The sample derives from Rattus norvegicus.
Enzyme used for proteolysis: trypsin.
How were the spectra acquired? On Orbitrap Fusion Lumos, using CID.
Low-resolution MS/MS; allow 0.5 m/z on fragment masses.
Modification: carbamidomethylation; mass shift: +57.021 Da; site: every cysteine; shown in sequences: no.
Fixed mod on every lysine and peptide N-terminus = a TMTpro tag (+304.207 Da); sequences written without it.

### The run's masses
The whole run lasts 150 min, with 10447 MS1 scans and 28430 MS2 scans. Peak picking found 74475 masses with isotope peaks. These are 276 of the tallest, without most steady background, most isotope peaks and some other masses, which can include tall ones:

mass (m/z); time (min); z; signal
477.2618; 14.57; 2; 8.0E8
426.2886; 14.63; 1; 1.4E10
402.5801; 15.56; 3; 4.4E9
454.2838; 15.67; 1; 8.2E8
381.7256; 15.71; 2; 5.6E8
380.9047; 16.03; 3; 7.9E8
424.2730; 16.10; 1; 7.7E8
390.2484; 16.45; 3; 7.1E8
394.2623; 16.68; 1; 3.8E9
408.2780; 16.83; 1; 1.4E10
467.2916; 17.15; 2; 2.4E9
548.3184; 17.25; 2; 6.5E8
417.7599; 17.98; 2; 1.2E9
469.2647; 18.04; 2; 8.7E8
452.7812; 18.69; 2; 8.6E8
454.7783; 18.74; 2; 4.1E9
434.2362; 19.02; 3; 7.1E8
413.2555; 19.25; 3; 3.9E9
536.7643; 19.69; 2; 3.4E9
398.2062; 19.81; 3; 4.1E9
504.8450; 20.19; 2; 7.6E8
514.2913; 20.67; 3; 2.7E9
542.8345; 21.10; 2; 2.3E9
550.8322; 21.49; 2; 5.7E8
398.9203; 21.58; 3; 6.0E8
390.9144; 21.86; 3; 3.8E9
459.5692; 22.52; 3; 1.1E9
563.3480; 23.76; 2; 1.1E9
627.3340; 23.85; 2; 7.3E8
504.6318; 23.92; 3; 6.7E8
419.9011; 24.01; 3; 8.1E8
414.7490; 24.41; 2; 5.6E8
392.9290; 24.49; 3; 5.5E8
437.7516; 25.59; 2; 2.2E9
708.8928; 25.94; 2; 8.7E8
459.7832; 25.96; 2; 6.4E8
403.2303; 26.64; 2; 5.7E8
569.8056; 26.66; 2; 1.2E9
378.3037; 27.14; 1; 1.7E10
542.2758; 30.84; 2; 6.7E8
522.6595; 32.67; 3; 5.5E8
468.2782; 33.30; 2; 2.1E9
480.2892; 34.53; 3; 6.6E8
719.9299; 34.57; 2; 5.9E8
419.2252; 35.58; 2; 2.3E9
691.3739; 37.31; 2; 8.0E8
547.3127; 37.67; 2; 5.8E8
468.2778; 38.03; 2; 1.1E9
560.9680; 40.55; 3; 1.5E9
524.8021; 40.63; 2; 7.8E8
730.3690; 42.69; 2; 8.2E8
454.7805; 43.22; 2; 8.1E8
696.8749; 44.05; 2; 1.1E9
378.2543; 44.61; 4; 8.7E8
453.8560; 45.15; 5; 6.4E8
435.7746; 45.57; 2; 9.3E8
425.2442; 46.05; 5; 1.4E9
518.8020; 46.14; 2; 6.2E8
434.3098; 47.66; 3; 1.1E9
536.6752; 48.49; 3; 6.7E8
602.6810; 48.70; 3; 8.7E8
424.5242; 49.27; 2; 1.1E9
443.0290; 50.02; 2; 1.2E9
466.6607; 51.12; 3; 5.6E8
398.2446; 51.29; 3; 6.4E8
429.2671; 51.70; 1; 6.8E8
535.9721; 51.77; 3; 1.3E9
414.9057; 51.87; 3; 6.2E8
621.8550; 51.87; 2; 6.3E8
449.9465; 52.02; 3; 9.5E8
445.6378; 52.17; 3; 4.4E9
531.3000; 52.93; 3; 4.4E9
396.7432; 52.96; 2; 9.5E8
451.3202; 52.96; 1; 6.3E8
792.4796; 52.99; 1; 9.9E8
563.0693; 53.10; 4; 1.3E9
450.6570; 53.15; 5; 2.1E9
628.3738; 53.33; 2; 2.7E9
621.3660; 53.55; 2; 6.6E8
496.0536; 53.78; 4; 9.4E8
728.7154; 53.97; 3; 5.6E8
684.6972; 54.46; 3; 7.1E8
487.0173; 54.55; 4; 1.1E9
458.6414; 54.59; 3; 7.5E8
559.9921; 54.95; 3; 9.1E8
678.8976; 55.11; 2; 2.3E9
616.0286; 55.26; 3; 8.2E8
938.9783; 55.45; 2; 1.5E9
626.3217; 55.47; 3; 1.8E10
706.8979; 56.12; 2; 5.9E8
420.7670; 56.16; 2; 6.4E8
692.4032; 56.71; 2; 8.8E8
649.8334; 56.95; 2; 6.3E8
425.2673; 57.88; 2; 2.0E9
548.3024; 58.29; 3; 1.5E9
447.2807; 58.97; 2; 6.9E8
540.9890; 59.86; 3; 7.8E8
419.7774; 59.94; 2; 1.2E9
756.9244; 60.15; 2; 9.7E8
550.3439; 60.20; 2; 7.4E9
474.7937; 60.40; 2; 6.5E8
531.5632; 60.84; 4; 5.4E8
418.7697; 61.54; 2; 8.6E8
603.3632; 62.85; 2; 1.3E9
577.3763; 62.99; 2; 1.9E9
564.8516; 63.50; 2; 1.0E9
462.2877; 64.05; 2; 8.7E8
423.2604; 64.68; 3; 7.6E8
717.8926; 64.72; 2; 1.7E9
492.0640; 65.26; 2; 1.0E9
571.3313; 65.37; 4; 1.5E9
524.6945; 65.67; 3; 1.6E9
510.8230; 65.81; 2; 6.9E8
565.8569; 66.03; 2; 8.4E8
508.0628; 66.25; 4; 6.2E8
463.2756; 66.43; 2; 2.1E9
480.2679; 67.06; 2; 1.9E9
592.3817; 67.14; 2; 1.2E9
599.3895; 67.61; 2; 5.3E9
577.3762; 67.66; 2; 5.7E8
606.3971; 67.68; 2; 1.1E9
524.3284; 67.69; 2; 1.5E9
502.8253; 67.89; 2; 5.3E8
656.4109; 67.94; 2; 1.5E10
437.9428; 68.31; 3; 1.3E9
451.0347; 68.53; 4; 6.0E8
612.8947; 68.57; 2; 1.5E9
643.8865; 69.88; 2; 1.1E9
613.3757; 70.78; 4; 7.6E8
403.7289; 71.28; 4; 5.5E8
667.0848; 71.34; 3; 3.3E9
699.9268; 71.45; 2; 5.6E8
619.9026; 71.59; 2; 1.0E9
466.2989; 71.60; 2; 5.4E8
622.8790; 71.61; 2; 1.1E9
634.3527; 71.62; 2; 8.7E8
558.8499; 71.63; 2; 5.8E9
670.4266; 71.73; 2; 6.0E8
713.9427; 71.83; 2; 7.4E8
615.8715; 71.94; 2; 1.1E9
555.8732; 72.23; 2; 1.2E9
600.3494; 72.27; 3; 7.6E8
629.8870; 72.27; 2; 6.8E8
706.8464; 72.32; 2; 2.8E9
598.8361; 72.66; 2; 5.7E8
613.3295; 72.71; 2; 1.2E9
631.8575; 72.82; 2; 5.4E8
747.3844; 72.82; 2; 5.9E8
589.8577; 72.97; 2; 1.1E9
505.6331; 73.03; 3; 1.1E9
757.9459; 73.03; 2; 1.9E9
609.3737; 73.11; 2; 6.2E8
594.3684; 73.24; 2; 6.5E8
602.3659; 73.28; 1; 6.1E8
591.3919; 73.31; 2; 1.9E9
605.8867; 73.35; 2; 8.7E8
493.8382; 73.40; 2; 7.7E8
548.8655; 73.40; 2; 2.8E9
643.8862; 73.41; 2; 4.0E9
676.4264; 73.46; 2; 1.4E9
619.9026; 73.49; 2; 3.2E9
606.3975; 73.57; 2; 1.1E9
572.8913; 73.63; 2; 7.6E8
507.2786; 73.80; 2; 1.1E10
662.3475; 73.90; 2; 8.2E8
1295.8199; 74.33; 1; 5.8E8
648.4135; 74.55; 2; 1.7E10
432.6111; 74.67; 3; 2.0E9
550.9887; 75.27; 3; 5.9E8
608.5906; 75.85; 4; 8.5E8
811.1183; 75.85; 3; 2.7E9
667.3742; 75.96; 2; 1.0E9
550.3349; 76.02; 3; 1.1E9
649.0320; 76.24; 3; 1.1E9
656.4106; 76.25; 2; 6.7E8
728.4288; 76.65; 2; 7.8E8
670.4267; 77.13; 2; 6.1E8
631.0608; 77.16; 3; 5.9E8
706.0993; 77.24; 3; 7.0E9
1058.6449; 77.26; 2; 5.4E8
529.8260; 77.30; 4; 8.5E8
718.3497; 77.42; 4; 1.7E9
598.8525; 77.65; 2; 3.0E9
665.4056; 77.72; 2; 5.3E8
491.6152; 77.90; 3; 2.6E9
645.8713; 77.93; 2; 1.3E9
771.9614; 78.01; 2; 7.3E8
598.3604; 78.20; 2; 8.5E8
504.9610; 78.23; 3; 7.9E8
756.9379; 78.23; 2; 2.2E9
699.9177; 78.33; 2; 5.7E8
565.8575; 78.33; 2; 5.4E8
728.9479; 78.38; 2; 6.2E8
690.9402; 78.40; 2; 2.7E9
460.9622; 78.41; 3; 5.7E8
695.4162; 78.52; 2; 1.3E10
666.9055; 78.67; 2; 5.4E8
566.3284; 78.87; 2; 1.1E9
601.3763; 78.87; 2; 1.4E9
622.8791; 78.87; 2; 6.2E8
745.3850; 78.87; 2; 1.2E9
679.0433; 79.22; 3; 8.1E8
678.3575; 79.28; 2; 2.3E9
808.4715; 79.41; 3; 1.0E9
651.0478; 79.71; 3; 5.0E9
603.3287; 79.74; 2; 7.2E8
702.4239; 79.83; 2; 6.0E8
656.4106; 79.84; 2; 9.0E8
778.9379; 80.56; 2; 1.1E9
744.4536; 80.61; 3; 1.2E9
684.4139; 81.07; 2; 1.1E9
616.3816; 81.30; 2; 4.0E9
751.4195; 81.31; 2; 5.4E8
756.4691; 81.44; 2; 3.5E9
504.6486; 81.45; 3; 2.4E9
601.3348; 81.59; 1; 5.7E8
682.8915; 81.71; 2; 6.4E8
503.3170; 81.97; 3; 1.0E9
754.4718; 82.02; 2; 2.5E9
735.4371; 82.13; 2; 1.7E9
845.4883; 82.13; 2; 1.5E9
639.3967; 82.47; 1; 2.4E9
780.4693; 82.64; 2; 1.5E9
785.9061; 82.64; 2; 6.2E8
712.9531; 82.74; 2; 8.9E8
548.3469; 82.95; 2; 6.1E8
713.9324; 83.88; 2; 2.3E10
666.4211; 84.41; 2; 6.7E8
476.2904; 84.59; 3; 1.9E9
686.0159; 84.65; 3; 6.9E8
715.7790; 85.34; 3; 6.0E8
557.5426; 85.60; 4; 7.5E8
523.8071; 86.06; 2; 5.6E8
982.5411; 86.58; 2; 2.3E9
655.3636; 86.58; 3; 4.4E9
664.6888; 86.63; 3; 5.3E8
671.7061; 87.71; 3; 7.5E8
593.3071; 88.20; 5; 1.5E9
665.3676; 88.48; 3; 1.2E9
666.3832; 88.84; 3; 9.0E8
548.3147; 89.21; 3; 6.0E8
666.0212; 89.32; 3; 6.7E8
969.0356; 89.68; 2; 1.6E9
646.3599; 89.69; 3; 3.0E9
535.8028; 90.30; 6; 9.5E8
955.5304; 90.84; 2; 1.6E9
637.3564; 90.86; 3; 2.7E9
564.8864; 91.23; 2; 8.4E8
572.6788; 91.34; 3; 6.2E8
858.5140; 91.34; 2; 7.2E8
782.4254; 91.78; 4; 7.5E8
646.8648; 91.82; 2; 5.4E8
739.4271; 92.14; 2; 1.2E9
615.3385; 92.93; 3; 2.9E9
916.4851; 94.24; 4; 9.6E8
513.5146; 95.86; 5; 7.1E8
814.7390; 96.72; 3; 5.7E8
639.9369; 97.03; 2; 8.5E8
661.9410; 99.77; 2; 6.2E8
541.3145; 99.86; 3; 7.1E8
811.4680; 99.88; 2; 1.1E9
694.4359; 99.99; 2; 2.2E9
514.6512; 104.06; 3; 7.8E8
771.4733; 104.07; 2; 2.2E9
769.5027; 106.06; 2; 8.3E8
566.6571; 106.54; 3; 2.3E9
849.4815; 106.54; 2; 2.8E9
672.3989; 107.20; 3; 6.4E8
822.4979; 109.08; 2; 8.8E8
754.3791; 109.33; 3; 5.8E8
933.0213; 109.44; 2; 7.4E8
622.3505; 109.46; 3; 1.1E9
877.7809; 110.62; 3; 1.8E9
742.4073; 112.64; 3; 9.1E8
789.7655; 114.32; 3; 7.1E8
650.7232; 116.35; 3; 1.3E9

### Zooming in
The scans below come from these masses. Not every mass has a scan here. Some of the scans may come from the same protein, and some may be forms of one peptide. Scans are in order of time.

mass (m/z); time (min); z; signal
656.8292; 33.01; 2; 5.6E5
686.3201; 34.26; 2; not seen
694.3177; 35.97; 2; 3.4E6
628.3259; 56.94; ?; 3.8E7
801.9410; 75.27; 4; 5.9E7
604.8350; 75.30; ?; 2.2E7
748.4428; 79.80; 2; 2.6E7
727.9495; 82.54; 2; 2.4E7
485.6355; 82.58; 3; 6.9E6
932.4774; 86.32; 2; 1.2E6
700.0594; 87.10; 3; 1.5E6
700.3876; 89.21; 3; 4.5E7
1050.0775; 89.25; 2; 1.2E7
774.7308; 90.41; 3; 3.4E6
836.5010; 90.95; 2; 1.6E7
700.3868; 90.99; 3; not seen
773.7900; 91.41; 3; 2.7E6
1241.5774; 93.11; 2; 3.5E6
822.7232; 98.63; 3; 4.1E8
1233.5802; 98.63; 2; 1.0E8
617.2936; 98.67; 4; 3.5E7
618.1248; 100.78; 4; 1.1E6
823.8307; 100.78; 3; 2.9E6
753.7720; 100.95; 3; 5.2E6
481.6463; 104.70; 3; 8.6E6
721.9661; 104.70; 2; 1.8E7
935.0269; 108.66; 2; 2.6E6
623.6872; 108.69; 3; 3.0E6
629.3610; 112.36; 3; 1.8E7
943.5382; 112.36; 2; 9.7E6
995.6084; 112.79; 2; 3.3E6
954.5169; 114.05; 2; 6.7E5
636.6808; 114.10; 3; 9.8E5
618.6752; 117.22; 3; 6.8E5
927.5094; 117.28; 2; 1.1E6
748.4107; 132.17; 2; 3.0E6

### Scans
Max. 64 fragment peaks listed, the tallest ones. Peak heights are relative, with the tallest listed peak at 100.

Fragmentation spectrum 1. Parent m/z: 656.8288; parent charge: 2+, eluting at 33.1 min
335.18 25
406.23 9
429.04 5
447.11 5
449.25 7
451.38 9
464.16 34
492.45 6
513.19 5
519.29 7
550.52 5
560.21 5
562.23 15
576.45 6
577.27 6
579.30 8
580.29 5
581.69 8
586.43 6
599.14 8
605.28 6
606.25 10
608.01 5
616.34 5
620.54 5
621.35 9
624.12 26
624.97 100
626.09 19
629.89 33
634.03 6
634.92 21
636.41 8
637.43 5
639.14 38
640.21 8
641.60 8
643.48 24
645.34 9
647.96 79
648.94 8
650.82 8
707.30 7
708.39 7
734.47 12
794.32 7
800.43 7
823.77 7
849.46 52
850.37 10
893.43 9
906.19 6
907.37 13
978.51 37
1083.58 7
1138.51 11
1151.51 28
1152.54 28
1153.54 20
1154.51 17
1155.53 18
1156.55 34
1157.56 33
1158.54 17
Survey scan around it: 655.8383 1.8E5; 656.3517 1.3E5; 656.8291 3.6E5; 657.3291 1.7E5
Fragment matches:
- 335.18: y2
- 464.16: y3
- 579.30: y4
- 707.30: y5
- 794.32: y6
- 907.37: y7
- 406.23: b1
- 519.29: b2
- 606.25: b3
- 734.47: b4
- 849.46: b5
- 978.51: b6
- 1138.51: b7
- 447.11: y3-NH3
- 562.23: y4-NH3
- 647.96: precursor-H2O++
- 850.37: b5 isotope
Matches:
1. TLSQDECR (confidence 99%)

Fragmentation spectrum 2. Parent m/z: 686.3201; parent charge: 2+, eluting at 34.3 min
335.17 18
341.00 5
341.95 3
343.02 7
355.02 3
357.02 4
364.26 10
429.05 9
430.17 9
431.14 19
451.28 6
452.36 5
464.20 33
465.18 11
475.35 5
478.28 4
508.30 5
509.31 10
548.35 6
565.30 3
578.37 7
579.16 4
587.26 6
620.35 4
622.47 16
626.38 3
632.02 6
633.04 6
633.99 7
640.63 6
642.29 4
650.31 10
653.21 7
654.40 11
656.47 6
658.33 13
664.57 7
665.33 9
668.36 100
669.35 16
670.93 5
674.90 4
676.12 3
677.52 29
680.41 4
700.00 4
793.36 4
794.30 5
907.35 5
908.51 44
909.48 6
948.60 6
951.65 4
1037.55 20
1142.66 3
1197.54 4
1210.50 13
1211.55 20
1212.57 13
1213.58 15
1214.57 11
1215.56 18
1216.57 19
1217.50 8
Fragment matches:
- 335.17: y2
- 464.20: y3
- 794.30: y6
- 907.35: y7
- 578.37: b2
- 665.33: b3
- 793.36: b4
- 908.51: b5
- 1037.55: b6
- 1197.54: b7
- 677.52: precursor-H2O++
- 909.48: b5 isotope
Matches:
1. CLSQDECR (confidence 99%)

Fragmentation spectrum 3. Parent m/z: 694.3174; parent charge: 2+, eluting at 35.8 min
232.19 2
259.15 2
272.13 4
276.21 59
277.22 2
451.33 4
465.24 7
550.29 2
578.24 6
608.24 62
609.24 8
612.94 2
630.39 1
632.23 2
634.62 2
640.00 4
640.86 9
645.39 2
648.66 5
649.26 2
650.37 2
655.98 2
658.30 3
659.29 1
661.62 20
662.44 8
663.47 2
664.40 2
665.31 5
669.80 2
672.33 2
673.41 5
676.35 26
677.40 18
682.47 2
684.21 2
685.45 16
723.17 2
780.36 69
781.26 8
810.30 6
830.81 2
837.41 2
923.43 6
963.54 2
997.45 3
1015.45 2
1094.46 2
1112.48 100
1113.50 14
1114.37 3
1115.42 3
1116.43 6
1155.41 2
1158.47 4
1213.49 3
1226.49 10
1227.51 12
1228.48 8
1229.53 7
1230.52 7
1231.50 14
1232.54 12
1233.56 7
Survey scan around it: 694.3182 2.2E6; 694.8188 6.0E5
Fragment matches:
- 276.21: y2
- 608.24: y5
- 810.30: y7
- 923.43: y8
- 465.24: b1
- 578.24: b2
- 665.31: b3
- 780.36: b4
- 837.41: b5
- 997.45: b6
- 1112.48: b7
- 1213.49: b8
- 259.15: y2-NH3
- 1094.46: b7-H2O
- 550.29: a2
- 685.45: precursor-H2O++
- 609.24: y5 isotope
- 781.26: b4 isotope
- 1113.50: b7 isotope
Matches:
1. CLSDGCDTR (confidence 99%)

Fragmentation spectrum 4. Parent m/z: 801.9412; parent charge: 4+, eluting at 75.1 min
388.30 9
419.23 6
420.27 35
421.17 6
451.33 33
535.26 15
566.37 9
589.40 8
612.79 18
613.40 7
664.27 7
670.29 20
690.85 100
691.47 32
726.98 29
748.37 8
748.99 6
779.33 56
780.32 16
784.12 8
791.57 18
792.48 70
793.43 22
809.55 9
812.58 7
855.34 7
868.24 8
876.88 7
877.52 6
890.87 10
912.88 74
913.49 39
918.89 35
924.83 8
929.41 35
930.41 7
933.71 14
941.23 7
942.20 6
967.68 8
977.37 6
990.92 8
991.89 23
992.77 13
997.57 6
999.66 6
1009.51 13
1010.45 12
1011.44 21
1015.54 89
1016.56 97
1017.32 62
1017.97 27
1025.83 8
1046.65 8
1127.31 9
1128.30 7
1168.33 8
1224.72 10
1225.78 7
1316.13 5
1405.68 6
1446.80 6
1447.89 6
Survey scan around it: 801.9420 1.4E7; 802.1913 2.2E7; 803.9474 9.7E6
Fragment matches:
- 451.33: y1
- 566.37: y2
- 792.48: y4
- 1224.72: y5
- 612.79: y5++
- 690.85: y7++
- 748.37: y8++
- 812.58: y9++
- 876.88: y10++
- 933.71: y11++
- 809.55: y13+++
- 890.87: y15+++
- 929.41: y16+++
- 420.27: b1
- 535.26: b2
- 664.27: b3
- 779.33: b4
- 670.29: b6++
- 726.98: b7++
- 791.57: b8++
- 912.88: b10++
- 990.92: b12++
- 918.89: b16+++
- 421.17: b1 isotope
- 780.32: b4 isotope
- 793.43: y4 isotope
- 1225.78: y5 isotope
Matches:
1. N[Deamidated]DEDQKIEQDGVKPEDK (confidence 95%)

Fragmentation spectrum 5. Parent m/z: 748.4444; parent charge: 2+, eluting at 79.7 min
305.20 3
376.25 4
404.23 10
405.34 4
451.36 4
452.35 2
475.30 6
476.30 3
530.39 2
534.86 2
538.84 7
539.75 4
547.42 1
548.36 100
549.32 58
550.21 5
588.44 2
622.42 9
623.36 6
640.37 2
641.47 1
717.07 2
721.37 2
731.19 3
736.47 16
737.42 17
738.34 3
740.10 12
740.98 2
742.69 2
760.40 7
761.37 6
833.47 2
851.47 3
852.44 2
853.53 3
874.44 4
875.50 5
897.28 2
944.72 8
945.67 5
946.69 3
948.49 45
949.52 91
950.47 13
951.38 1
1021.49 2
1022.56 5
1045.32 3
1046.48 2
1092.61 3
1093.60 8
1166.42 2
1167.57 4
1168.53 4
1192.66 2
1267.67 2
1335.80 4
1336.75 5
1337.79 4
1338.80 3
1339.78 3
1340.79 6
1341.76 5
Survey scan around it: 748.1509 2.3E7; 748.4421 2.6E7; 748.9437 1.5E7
Fragment matches:
- 451.36: y1
- 548.36: y2
- 760.40: y4
- 874.44: y5
- 1021.49: y6
- 1092.61: y7
- 404.23: b1
- 475.30: b2
- 622.42: b3
- 736.47: b4
- 833.47: b5
- 948.49: b6
- 530.39: y2-H2O
- 376.25: a1
- 476.30: b2 isotope
Matches:
1. VAFNPDPK (confidence 99%)

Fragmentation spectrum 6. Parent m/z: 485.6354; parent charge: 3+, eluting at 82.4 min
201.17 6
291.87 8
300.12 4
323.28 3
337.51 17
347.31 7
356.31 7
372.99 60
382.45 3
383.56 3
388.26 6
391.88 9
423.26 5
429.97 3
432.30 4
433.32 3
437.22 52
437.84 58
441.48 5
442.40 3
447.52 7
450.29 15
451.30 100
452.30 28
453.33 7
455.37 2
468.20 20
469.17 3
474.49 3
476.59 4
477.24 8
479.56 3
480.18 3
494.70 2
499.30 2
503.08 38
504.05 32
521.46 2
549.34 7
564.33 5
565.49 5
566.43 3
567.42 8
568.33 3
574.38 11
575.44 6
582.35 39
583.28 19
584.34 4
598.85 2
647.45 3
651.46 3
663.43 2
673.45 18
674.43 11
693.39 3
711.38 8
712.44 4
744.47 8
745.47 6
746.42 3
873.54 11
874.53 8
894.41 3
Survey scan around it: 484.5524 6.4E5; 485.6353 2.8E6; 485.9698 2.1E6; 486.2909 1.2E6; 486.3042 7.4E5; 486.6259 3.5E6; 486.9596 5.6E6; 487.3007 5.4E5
Fragment matches:
- 451.30: y1
- 582.35: y2
- 711.38: y3
- 391.88: y4++
- 574.38: b3
- 673.45: b4
- 337.51: b4++
- 744.47: b5
- 372.99: b5++
- 873.54: b6
- 437.22: b6++
- 503.08: b7++
- 564.33: y2-H2O
- 693.39: y3-H2O
- 452.30: y1 isotope
- 583.28: y2 isotope
- 712.44: y3 isotope
- 874.53: b6 isotope
Matches:
1. AVVVAEMK (confidence 99%)

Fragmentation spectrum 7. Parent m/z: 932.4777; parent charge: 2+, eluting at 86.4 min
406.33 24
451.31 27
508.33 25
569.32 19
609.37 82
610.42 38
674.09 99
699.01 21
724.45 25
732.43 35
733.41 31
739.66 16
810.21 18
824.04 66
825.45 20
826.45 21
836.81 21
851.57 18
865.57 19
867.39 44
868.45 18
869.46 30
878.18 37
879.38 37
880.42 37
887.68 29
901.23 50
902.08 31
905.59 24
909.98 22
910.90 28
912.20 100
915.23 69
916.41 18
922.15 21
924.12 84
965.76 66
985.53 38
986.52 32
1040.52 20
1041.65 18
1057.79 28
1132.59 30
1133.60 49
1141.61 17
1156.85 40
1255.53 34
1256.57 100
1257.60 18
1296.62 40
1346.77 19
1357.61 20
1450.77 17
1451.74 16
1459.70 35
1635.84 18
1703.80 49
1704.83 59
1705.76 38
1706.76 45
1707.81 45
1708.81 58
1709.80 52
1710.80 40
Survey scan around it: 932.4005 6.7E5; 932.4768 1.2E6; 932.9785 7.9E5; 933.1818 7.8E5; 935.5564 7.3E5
Fragment matches:
- 451.31: y1
- 508.33: y2
- 609.37: y3
- 724.45: y4
- 825.45: y5
- 985.53: y6
- 1132.59: y7
- 406.33: b1
- 569.32: b2
- 732.43: b3
- 879.38: b4
- 1255.53: b7
- 851.57: a4
- 610.42: y3 isotope
Matches:
1. TYYFCTDTGK (confidence 99%)

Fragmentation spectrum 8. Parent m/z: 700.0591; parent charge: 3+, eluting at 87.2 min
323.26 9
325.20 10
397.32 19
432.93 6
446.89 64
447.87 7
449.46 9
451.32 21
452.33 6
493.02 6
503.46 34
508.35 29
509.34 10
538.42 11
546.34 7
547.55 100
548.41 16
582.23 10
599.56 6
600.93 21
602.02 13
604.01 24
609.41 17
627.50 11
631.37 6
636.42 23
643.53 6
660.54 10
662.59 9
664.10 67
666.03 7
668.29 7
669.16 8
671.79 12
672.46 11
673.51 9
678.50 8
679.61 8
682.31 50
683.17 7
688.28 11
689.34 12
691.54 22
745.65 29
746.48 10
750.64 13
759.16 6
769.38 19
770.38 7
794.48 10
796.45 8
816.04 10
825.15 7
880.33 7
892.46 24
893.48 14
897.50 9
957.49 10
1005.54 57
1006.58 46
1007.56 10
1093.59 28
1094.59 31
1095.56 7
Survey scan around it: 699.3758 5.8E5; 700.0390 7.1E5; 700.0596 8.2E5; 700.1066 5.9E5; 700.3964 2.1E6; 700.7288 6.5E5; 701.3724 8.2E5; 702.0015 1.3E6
Fragment matches:
- 451.32: y1
- 508.35: y2
- 609.41: y3
- 769.38: y4
- 897.50: y5
- 449.46: y5++
- 1093.59: y7
- 547.55: y7++
- 604.01: y8++
- 759.16: y11++
- 816.04: y12++
- 582.23: b2
- 892.46: b5
- 446.89: b5++
- 1005.54: b6
- 503.46: b6++
- 745.65: b10++
- 538.42: y7-H2O++
- 452.33: y1 isotope
- 509.34: y2 isotope
- 770.38: y4 isotope
- 893.48: b5 isotope
- 1006.58: b6 isotope
Matches:
1. YNPNVLPVQCTGK (confidence 99%)

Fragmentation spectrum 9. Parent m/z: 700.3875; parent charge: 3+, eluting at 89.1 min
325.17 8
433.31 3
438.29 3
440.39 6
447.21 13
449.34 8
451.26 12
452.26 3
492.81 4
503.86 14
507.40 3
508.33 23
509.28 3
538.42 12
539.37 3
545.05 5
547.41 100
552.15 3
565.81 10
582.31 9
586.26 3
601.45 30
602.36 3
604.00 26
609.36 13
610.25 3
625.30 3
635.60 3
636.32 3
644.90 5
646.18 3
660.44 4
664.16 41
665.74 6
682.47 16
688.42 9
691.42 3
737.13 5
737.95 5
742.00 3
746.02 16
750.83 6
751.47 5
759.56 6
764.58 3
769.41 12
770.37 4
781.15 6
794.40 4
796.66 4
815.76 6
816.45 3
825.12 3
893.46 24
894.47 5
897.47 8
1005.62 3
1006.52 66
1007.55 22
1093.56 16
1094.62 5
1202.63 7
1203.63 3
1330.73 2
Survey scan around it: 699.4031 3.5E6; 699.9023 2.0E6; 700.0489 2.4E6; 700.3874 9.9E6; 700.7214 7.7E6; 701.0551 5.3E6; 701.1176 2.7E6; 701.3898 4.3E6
Relative to scan 8, this peptide measures about 0.99 Da heavier. Recurring here: scan 8's y3, y4, y5, y5++, y7, y7++, y8++ and y11++.
Fragment matches:
- 451.26: y1
- 508.33: y2
- 609.36: y3
- 769.41: y4
- 897.47: y5
- 449.34: y5++
- 1093.56: y7
- 547.41: y7++
- 604.00: y8++
- 759.56: y11++
- 582.31: b2
- 794.40: b4
- 893.46: b5
- 447.21: b5++
- 1006.52: b6
- 503.86: b6++
- 1202.63: b8
- 601.45: b8++
- 1330.73: b9
- 746.02: b10++
- 433.31: y1-H2O
- 538.42: y7-H2O++
- 452.26: y1 isotope
- 509.28: y2 isotope
- 610.25: y3 isotope
- 770.37: y4 isotope
- 894.47: b5 isotope
- 1007.55: b6 isotope
- 1094.62: y7 isotope
- 1203.63: b8 isotope
Matches:
1. YNPN[Deamidated]VLPVQCTGK (confidence 95%)

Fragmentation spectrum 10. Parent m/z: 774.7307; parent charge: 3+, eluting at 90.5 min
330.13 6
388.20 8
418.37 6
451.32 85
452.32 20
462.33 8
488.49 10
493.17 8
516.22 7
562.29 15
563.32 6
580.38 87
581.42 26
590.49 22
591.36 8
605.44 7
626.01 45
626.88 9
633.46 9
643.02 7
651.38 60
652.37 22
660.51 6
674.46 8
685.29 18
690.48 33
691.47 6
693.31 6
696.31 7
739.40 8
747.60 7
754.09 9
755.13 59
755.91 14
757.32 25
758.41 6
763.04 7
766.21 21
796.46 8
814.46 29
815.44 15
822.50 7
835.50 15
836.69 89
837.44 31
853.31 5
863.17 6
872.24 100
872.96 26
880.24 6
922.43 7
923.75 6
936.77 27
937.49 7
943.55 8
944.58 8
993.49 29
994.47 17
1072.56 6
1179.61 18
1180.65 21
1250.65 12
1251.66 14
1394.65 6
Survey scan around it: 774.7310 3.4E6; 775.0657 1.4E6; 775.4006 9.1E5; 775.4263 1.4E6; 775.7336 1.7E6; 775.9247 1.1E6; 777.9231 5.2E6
Fragment matches:
- 451.32: y1
- 580.38: y2
- 651.38: y3
- 814.46: y4
- 943.55: y5
- 1072.56: y6
- 605.44: b3
- 835.50: b5
- 922.43: b6
- 993.49: b7
- 1179.61: b8
- 590.49: b8++
- 1250.65: b9
- 626.01: b9++
- 690.48: b10++
- 755.13: b11++
- 836.69: b12++
- 872.24: b13++
- 936.77: b14++
- 562.29: y2-H2O
- 633.46: y3-H2O
- 796.46: y4-H2O
- 488.49: b7-H2O++
- 452.32: y1 isotope
- 581.42: y2 isotope
- 652.37: y3 isotope
- 815.44: y4 isotope
- 994.47: b7 isotope
Matches:
1. ATQTESAWAEEYAEK (confidence 99%)

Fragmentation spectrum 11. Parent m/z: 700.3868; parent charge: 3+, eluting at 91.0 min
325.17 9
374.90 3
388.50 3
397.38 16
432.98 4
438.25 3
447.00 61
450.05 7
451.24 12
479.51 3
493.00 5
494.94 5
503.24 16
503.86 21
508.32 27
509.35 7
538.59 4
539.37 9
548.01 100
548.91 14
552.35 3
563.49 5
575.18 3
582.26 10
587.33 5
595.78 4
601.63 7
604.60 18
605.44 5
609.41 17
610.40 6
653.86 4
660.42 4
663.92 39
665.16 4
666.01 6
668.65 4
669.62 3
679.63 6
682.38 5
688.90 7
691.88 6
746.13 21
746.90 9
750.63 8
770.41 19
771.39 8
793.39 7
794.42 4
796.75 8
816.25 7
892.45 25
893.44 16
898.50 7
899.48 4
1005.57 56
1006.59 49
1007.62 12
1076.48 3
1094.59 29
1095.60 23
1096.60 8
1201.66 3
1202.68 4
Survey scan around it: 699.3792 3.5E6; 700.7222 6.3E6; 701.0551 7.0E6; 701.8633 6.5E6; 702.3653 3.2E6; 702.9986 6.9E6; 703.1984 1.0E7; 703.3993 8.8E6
Same precursor as scan 9, but 2 min later. A modification may sit on another residue here, which would move the fragments between the two sites. Shared peaks include that scan's b2, b5++, b10++, y1, y2 and y3.
Fragment matches:
- 451.24: y1
- 508.32: y2
- 609.41: y3
- 898.50: y5
- 1094.59: y7
- 548.01: y7++
- 604.60: y8++
- 653.86: y9++
- 582.26: b2
- 793.39: b4
- 397.38: b4++
- 892.45: b5
- 447.00: b5++
- 1005.57: b6
- 503.24: b6++
- 1201.66: b8
- 666.01: b9++
- 746.13: b10++
- 750.63: y11-H2O++
- 509.35: y2 isotope
- 610.40: y3 isotope
- 794.42: b4 isotope
- 893.44: b5 isotope
- 899.48: y5 isotope
- 1095.60: y7 isotope
Matches:
1. YNPNVLPVQ[Deamidated]CTGK (confidence 90%)

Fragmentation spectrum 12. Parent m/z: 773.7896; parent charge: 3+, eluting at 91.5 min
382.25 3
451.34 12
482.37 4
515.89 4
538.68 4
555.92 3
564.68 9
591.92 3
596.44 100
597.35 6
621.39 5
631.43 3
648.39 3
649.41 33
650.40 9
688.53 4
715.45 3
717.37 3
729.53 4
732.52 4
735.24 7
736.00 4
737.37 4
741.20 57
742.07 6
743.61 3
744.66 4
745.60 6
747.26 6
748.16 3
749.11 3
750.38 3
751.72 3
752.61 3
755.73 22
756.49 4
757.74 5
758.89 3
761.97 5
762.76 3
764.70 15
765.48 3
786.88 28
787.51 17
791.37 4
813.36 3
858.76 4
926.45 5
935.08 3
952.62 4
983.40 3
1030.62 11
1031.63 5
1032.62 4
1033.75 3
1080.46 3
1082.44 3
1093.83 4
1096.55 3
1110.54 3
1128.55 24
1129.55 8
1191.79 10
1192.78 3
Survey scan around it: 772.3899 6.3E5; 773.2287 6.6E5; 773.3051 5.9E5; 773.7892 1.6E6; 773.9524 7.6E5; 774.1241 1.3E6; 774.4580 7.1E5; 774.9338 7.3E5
Fragment matches:
- 451.34: y1
- 649.41: y3
- 1128.55: y7
- 564.68: y7++
- 1191.79: b5
- 596.44: b5++
- 688.53: b7++
- 745.60: b8++
- 935.08: b11++
- 631.43: y3-H2O
- 732.52: y4-H3PO4
- 813.36: y4-NH3
- 1030.62: y7-H3PO4
- 515.89: y7-H3PO4++
- 786.88: b9-H3PO4++
- 741.20: precursor-H3PO4+++
- 650.40: y3 isotope
- 1129.55: y7 isotope
- 1192.78: b5 isotope
Matches:
1. KLLLDPSNT[Phospho]PTK (confidence 95%)

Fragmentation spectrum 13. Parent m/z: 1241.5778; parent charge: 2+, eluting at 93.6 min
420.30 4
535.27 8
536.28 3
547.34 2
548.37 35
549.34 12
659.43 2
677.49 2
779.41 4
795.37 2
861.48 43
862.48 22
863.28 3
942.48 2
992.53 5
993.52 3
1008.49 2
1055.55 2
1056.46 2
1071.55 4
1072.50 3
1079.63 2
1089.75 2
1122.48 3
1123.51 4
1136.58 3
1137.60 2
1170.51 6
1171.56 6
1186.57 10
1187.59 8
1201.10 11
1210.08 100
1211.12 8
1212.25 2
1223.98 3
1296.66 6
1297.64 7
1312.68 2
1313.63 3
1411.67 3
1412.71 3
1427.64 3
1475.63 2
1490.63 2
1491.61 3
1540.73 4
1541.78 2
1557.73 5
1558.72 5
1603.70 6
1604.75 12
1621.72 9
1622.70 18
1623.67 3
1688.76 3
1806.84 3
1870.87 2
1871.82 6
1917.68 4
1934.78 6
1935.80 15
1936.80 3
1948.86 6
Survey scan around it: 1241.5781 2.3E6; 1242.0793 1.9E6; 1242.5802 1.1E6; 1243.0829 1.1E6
Fragment matches:
- 548.37: y2
- 677.49: y3
- 861.48: y5
- 992.53: y6
- 1079.63: y7
- 1136.58: y8
- 1296.66: y9
- 1411.67: y10
- 1540.73: y11
- 420.30: b1
- 535.27: b2
- 795.37: b4
- 942.48: b5
- 1071.55: b6
- 1186.57: b7
- 1490.63: b10
- 1621.72: b11
- 1934.78: b14
- 659.43: y3-H2O
- 1603.70: b11-H2O
- 536.28: b2 isotope
- 549.34: y2 isotope
- 862.48: y5 isotope
- 993.52: y6 isotope
- 1072.50: b6 isotope
- 1137.60: y8 isotope
- 1187.59: b7 isotope
- 1412.71: y10 isotope
- 1541.78: y11 isotope
Matches:
1. DDM[Oxidation]IFEDCGSMPSEPK (confidence 99%)

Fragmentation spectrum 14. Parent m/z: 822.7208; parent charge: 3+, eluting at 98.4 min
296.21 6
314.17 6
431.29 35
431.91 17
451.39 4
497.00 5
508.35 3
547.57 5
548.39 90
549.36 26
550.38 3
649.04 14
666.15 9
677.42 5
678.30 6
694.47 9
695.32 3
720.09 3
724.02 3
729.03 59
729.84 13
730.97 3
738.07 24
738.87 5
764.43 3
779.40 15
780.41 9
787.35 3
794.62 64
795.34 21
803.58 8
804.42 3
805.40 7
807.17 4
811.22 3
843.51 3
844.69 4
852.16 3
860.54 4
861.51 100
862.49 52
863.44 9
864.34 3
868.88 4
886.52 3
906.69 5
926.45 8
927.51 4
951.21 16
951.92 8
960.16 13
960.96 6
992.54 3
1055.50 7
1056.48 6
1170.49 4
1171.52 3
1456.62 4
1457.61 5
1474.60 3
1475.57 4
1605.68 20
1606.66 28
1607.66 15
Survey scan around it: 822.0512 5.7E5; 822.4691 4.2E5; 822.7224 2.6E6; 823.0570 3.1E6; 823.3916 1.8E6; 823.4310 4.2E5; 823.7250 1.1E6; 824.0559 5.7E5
Relative to scan 13, this peptide measures about 16.00 Da lighter. Shared peaks include that scan's y2, y3, y5 and y6. Moved by the same mass: scan 13's b4 to 779.40, b5 to 926.45, b6 to 1055.50, b7 to 1170.49, b10 to 1474.60.
Fragment matches:
- 451.39: y1
- 548.39: y2
- 677.42: y3
- 764.43: y4
- 861.51: y5
- 431.29: y5++
- 992.54: y6
- 649.04: y9++
- 779.40: b4
- 926.45: b5
- 1055.50: b6
- 1170.49: b7
- 694.47: b9++
- 1474.60: b10
- 738.07: b10++
- 1605.68: b11
- 803.58: b11++
- 960.16: b14++
- 843.51: y5-H2O
- 1456.62: b10-H2O
- 729.03: b10-H2O++
- 794.62: b11-H2O++
- 886.52: b13-H2O++
- 951.21: b14-H2O++
- 666.15: b8++ or b3
- 549.36: y2 isotope
- 780.41: b4 isotope
- 862.49: y5 isotope
- 927.51: b5 isotope
- 1056.48: b6 isotope
- 1171.52: b7 isotope
- 1475.57: b10 isotope
Matches:
1. DDMIFEDCGSMPSEPK (confidence 99%)

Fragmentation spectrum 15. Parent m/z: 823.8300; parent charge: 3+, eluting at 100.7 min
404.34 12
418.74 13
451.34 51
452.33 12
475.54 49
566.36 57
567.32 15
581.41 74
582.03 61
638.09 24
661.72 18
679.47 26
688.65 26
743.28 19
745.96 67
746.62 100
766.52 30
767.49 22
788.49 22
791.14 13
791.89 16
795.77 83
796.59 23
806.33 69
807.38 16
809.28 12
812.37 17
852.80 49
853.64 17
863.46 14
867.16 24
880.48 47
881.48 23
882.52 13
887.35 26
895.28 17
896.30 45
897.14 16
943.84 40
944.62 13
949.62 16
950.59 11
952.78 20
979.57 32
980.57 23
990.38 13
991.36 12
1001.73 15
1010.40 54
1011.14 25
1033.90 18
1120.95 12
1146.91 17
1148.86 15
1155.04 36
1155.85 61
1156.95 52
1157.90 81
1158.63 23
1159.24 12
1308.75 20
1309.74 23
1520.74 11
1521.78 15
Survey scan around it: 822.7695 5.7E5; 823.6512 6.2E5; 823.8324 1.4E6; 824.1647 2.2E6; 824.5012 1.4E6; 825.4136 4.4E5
Fragment matches:
- 451.34: y1
- 566.36: y2
- 679.47: y3
- 766.52: y4
- 880.48: y5
- 979.57: y6
- 1308.75: y9
- 1520.74: y11
- 1033.90: y13++
- 404.34: b1
- 418.74: b2++
- 949.62: b3
- 475.54: b3++
- 581.41: b5++
- 638.09: b6++
- 688.65: b7++
- 745.96: b8++
- 795.77: b9++
- 852.80: b10++
- 896.30: b11++
- 952.78: b12++
- 1010.40: b13++
- 863.46: y5-NH3
- 452.33: y1 isotope
- 567.32: y2 isotope
- 881.48: y5 isotope
- 950.59: b3 isotope
- 980.57: y6 isotope
Matches:
1. VKIPDLTDVNSIDK (confidence 99%)

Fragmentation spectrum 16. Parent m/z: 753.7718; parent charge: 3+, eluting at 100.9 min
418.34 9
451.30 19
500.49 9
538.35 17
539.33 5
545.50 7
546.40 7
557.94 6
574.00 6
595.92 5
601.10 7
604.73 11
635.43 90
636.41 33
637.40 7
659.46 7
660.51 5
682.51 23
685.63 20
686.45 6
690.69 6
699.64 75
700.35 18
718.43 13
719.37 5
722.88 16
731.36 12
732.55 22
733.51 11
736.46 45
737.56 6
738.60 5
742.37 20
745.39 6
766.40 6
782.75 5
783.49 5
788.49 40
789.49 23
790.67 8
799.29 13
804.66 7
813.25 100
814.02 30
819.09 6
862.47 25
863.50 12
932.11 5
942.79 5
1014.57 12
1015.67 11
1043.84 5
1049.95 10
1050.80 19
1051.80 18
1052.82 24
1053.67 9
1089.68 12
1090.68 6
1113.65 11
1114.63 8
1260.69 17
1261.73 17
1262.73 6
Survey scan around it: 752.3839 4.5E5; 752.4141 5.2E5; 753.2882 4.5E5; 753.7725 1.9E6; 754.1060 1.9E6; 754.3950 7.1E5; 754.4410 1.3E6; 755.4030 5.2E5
Fragment matches:
- 451.30: y1
- 538.35: y2
- 635.43: y3
- 862.47: y5
- 500.49: y6++
- 574.00: y7++
- 736.46: y10++
- 942.79: y14++
- 659.46: b4
- 788.49: b5
- 1014.57: b7
- 1113.65: b8
- 1260.69: b9
- 699.64: b10++
- 813.25: b12++
- 731.36: y4-H2O
- 539.33: y2 isotope
- 636.41: y3 isotope
- 789.49: b5 isotope
- 863.50: y5 isotope
- 1114.63: b8 isotope
- 1261.73: b9 isotope
Matches:
1. AGLLEPEVFHLNPSK (confidence 99%)

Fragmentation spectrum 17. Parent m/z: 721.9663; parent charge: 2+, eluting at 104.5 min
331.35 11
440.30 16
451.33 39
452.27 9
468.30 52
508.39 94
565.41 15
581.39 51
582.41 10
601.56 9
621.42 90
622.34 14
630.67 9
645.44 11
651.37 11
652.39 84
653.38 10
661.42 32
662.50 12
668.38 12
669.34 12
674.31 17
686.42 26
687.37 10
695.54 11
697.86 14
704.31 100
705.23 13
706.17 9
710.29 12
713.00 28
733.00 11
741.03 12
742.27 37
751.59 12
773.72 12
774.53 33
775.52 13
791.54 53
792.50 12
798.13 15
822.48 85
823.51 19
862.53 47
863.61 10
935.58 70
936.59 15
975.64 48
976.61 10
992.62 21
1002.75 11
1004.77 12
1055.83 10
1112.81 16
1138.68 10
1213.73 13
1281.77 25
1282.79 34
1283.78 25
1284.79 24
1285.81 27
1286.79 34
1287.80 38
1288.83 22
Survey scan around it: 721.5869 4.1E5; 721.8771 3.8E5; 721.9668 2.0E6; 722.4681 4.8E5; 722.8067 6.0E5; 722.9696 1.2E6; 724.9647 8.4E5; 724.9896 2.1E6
Fragment matches:
- 451.33: y1
- 508.39: y2
- 621.42: y3
- 791.54: y5
- 862.53: y6
- 975.64: y7
- 468.30: b1
- 581.39: b2
- 652.39: b3
- 822.48: b5
- 935.58: b6
- 992.62: b7
- 440.30: a1
- 713.00: precursor-H2O++
- 452.27: y1 isotope
- 582.41: b2 isotope
- 622.34: y3 isotope
- 653.38: b3 isotope
- 792.50: y5 isotope
- 823.51: b5 isotope
- 863.61: y6 isotope
- 936.59: b6 isotope
- 976.61: y7 isotope
Matches:
1. YLAAVLGK (confidence 99%)

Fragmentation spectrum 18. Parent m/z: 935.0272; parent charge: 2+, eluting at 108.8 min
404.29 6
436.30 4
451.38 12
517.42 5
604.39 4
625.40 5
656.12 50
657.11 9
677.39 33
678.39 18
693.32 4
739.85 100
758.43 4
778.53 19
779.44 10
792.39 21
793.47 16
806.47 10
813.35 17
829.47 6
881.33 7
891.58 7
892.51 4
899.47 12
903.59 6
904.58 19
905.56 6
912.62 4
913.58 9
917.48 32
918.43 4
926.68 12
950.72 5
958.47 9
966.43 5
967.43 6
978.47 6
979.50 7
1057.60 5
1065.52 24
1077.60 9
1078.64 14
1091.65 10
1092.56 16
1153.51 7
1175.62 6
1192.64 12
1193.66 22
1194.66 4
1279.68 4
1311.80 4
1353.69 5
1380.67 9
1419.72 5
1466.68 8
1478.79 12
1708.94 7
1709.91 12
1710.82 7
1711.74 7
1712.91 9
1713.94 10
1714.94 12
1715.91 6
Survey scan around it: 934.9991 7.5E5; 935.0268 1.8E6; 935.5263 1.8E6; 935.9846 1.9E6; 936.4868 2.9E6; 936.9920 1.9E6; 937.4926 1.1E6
Fragment matches:
- 451.38: y1
- 778.53: y4
- 891.58: y5
- 1077.60: y6
- 436.30: b1
- 792.39: b4
- 978.47: b5
- 1091.65: b6
- 677.39: y3 or b3
- 1192.64: y7 or b7
- 779.44: y4 isotope
- 892.51: y5 isotope
Matches:
1. MLQDWITPEK (confidence 90%)

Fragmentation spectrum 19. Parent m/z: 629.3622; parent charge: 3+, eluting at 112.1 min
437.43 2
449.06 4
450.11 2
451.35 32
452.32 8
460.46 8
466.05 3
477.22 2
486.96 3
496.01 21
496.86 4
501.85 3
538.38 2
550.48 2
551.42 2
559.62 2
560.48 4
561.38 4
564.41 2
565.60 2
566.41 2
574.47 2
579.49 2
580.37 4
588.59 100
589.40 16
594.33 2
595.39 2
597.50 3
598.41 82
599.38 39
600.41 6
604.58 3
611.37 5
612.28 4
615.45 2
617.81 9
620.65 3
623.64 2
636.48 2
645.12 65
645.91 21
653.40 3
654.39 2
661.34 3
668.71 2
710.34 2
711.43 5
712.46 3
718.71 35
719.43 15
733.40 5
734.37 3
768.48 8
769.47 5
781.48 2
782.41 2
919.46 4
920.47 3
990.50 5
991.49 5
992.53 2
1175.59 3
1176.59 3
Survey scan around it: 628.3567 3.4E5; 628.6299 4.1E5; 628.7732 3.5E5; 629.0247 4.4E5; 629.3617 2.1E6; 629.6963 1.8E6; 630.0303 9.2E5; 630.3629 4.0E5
Fragment matches:
- 451.35: y1
- 598.41: y2
- 711.43: y3
- 768.48: y4
- 733.40: b4
- 919.46: b5
- 460.46: b5++
- 990.50: b6
- 496.01: b6++
- 1175.59: b8
- 588.59: b8++
- 645.12: b9++
- 718.71: b10++
- 580.37: y2-H2O
- 452.32: y1 isotope
- 599.38: y2 isotope
- 734.37: b4 isotope
Matches:
1. VAEEWAQGIFK (confidence 99%)

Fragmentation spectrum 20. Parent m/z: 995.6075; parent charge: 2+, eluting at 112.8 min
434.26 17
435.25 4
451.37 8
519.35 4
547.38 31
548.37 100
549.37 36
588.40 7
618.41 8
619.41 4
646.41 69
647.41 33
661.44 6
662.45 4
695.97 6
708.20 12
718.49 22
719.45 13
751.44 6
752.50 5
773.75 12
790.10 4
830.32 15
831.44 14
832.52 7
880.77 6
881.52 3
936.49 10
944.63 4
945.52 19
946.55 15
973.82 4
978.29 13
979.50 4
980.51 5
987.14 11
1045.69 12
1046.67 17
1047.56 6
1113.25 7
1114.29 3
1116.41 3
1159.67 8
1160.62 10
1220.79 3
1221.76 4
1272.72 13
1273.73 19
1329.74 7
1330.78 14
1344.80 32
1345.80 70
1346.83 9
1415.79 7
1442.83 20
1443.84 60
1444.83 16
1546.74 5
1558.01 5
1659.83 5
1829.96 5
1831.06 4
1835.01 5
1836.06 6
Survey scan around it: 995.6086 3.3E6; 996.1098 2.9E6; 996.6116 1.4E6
Fragment matches:
- 451.37: y1
- 548.37: y2
- 661.44: y3
- 718.49: y4
- 944.63: y6
- 1045.69: y7
- 1160.62: y8
- 1344.80: y10
- 1443.84: y11
- 434.26: b1
- 547.38: b2
- 646.41: b3
- 830.32: b5
- 945.52: b6
- 1046.67: b7
- 1159.67: b8
- 1272.72: b9
- 1329.74: b10
- 1442.83: b11
- 519.35: a2
- 618.41: a3
- 435.25: b1 isotope
- 549.37: y2 isotope
- 647.41: b3 isotope
- 719.45: y4 isotope
- 1047.56: b7 isotope
- 1444.83: y11 isotope
Matches:
1. ELVPSDTLLGLPK (confidence 99%)

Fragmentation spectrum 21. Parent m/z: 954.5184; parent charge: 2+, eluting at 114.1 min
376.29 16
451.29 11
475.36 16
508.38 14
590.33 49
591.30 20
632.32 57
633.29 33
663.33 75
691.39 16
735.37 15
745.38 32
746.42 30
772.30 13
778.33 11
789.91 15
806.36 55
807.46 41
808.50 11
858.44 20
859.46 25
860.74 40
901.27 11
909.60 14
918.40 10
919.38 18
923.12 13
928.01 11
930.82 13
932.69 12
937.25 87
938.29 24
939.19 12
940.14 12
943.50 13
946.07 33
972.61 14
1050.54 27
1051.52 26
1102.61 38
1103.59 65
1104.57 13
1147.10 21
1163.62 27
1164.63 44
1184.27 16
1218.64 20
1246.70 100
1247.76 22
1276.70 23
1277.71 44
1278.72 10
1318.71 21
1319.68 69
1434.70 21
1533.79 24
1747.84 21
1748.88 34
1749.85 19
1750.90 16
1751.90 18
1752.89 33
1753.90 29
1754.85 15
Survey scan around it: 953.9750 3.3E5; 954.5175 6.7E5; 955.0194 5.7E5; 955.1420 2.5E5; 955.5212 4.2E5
Fragment matches:
- 632.32: y5
- 745.38: y6
- 858.44: y7
- 1102.61: y9
- 1318.71: y11
- 376.29: b1
- 475.36: b2
- 590.33: b3
- 691.39: b4
- 806.36: b5
- 937.25: b6
- 1050.54: b7
- 1163.62: b8
- 1276.70: b9
- 1533.79: b11
- 919.38: b6-H2O
- 778.33: a5
- 591.30: b3 isotope
- 938.29: b6 isotope
Matches:
1. AVDTDMIILPCLSR (confidence 99%)

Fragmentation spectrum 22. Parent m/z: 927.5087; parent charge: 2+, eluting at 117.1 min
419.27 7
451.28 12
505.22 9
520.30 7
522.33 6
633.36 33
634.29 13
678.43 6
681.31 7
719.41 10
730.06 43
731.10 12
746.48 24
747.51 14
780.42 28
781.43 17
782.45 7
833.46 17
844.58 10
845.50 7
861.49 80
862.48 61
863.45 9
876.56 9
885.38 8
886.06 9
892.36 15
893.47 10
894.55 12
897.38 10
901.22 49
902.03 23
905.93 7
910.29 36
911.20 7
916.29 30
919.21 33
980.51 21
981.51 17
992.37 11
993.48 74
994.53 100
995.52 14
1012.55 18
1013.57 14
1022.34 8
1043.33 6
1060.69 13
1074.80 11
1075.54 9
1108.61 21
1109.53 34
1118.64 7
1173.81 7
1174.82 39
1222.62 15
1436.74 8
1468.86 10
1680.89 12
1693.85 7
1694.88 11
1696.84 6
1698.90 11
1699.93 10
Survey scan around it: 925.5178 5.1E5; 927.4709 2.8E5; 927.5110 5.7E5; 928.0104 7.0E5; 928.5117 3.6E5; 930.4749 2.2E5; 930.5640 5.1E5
Fragment matches:
- 681.31: y5
- 993.48: y9
- 1108.61: y10
- 419.27: b1
- 520.30: b2
- 633.36: b3
- 746.48: b4
- 861.49: b5
- 1060.69: b8
- 1173.81: b9
- 844.58: b5-NH3
- 833.46: a5
- 634.29: b3 isotope
- 747.51: b4 isotope
- 845.50: b5-NH3 isotope
Matches:
1. NTLLN[Deamidated]GAAIFFPDR (confidence 99%)

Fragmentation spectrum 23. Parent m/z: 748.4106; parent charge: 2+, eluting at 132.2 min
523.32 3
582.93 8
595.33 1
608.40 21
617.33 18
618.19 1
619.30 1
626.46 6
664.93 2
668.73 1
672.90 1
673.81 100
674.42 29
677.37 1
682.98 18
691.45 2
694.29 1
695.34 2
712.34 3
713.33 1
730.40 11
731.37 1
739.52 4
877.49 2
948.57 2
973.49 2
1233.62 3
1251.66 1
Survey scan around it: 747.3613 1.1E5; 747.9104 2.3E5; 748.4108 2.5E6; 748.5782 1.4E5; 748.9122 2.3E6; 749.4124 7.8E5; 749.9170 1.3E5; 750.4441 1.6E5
Fragment matches:
- 973.49: y9
- 523.32: b2
- 691.45: b4
- 877.49: b5
- 948.57: b6
- 1251.66: b9
- 674.42: b4-NH3
- 1233.62: b9-H2O
- 739.52: precursor-H2O++
Matches:
1. AFPAWADTSIL (confidence 99%)

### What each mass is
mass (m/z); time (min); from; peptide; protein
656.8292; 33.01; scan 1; TLSQDECR; a variant or close relative of Plekha5
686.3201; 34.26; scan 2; CLSQDECR; Plekha5
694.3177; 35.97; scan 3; CLSDGCDTR; Zzef1
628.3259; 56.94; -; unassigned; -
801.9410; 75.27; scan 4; N[Deamidated]DEDQKIEQDGVKPEDK; Gap43
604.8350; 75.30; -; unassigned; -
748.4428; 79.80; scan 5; VAFNPDPK; Cpt2
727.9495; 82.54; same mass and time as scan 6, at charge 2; AVVVAEMK; Asl
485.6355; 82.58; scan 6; AVVVAEMK; Asl
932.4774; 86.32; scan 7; TYYFCTDTGK; Plekha5
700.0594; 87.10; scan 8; YNPNVLPVQCTGK; Atp1b1
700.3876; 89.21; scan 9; YNPN[Deamidated]VLPVQCTGK; Atp1b1
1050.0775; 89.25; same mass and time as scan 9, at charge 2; YNPN[Deamidated]VLPVQCTGK; Atp1b1
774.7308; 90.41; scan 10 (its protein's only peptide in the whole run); ATQTESAWAEEYAEK; Fam117b (rests on one peptide)
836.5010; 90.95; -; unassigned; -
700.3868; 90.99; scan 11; YNPNVLPVQ[Deamidated]CTGK; Atp1b1
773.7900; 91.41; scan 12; KLLLDPSNT[Phospho]PTK; Lamtor1
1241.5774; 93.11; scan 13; DDM[Oxidation]IFEDCGSMPSEPK; Atp1b1
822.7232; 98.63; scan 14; DDMIFEDCGSMPSEPK; Atp1b1
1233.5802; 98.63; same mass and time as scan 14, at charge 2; DDMIFEDCGSMPSEPK; Atp1b1
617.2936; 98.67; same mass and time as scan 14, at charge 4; DDMIFEDCGSMPSEPK; Atp1b1
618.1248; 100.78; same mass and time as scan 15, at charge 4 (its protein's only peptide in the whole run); VKIPDLTDVNSIDK; Gabrb1 (rests on one peptide)
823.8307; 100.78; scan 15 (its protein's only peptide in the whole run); VKIPDLTDVNSIDK; Gabrb1 (rests on one peptide)
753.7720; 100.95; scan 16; AGLLEPEVFHLNPSK; Cpt2
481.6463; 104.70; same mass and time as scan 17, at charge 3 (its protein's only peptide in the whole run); YLAAVLGK; Adcyap1 (rests on one peptide)
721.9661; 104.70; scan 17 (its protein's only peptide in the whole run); YLAAVLGK; Adcyap1 (rests on one peptide)
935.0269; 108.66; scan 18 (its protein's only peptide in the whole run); MLQDWITPEK; Enpep (rests on one peptide)
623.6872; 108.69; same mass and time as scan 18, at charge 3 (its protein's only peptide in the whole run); MLQDWITPEK; Enpep (rests on one peptide)
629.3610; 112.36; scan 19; VAEEWAQGIFK; Asl
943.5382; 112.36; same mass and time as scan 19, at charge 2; VAEEWAQGIFK; Asl
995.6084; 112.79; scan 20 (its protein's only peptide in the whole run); ELVPSDTLLGLPK; Arhgef1 (rests on one peptide)
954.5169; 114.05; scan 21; AVDTDMIILPCLSR; Zzef1
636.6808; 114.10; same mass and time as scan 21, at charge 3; AVDTDMIILPCLSR; Zzef1
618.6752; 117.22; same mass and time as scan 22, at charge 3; NTLLN[Deamidated]GAAIFFPDR; Zzef1
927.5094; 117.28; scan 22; NTLLN[Deamidated]GAAIFFPDR; Zzef1
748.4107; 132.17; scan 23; AFPAWADTSIL; Aldh6a1

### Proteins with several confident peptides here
- Scans 1, 2 and 7: 3 peptides of Pleckstrin homology domain containing A5 (Plekha5, E9PTG5) or of its close relatives.
- Scans 3, 21 and 22: 3 peptides of Zinc finger ZZ-type and EF-hand domain containing 1 (Zzef1, D3ZG78). These scans cover residues 364-372, 857-870 and 2540-2553 of its 2965 residues.
- Scans 5 and 16: 2 peptides of Carnitine O-palmitoyltransferase 2, mitochondrial (Cpt2, A6JYT6). These scans cover residues 135-142 and 168-182 of its 658 residues.
- Scans 6 and 19: 2 peptides of Argininosuccinate lyase (Asl, P20673). These scans cover residues 70-80 and 394-401 of its 461 residues.
- Scans 8, 9, 11, 13 and 14: 2 peptides of Sodium/potassium-transporting ATPase subunit beta-1 (Atp1b1, P07340). These scans cover residues 119-134 and 205-217 of its 304 residues.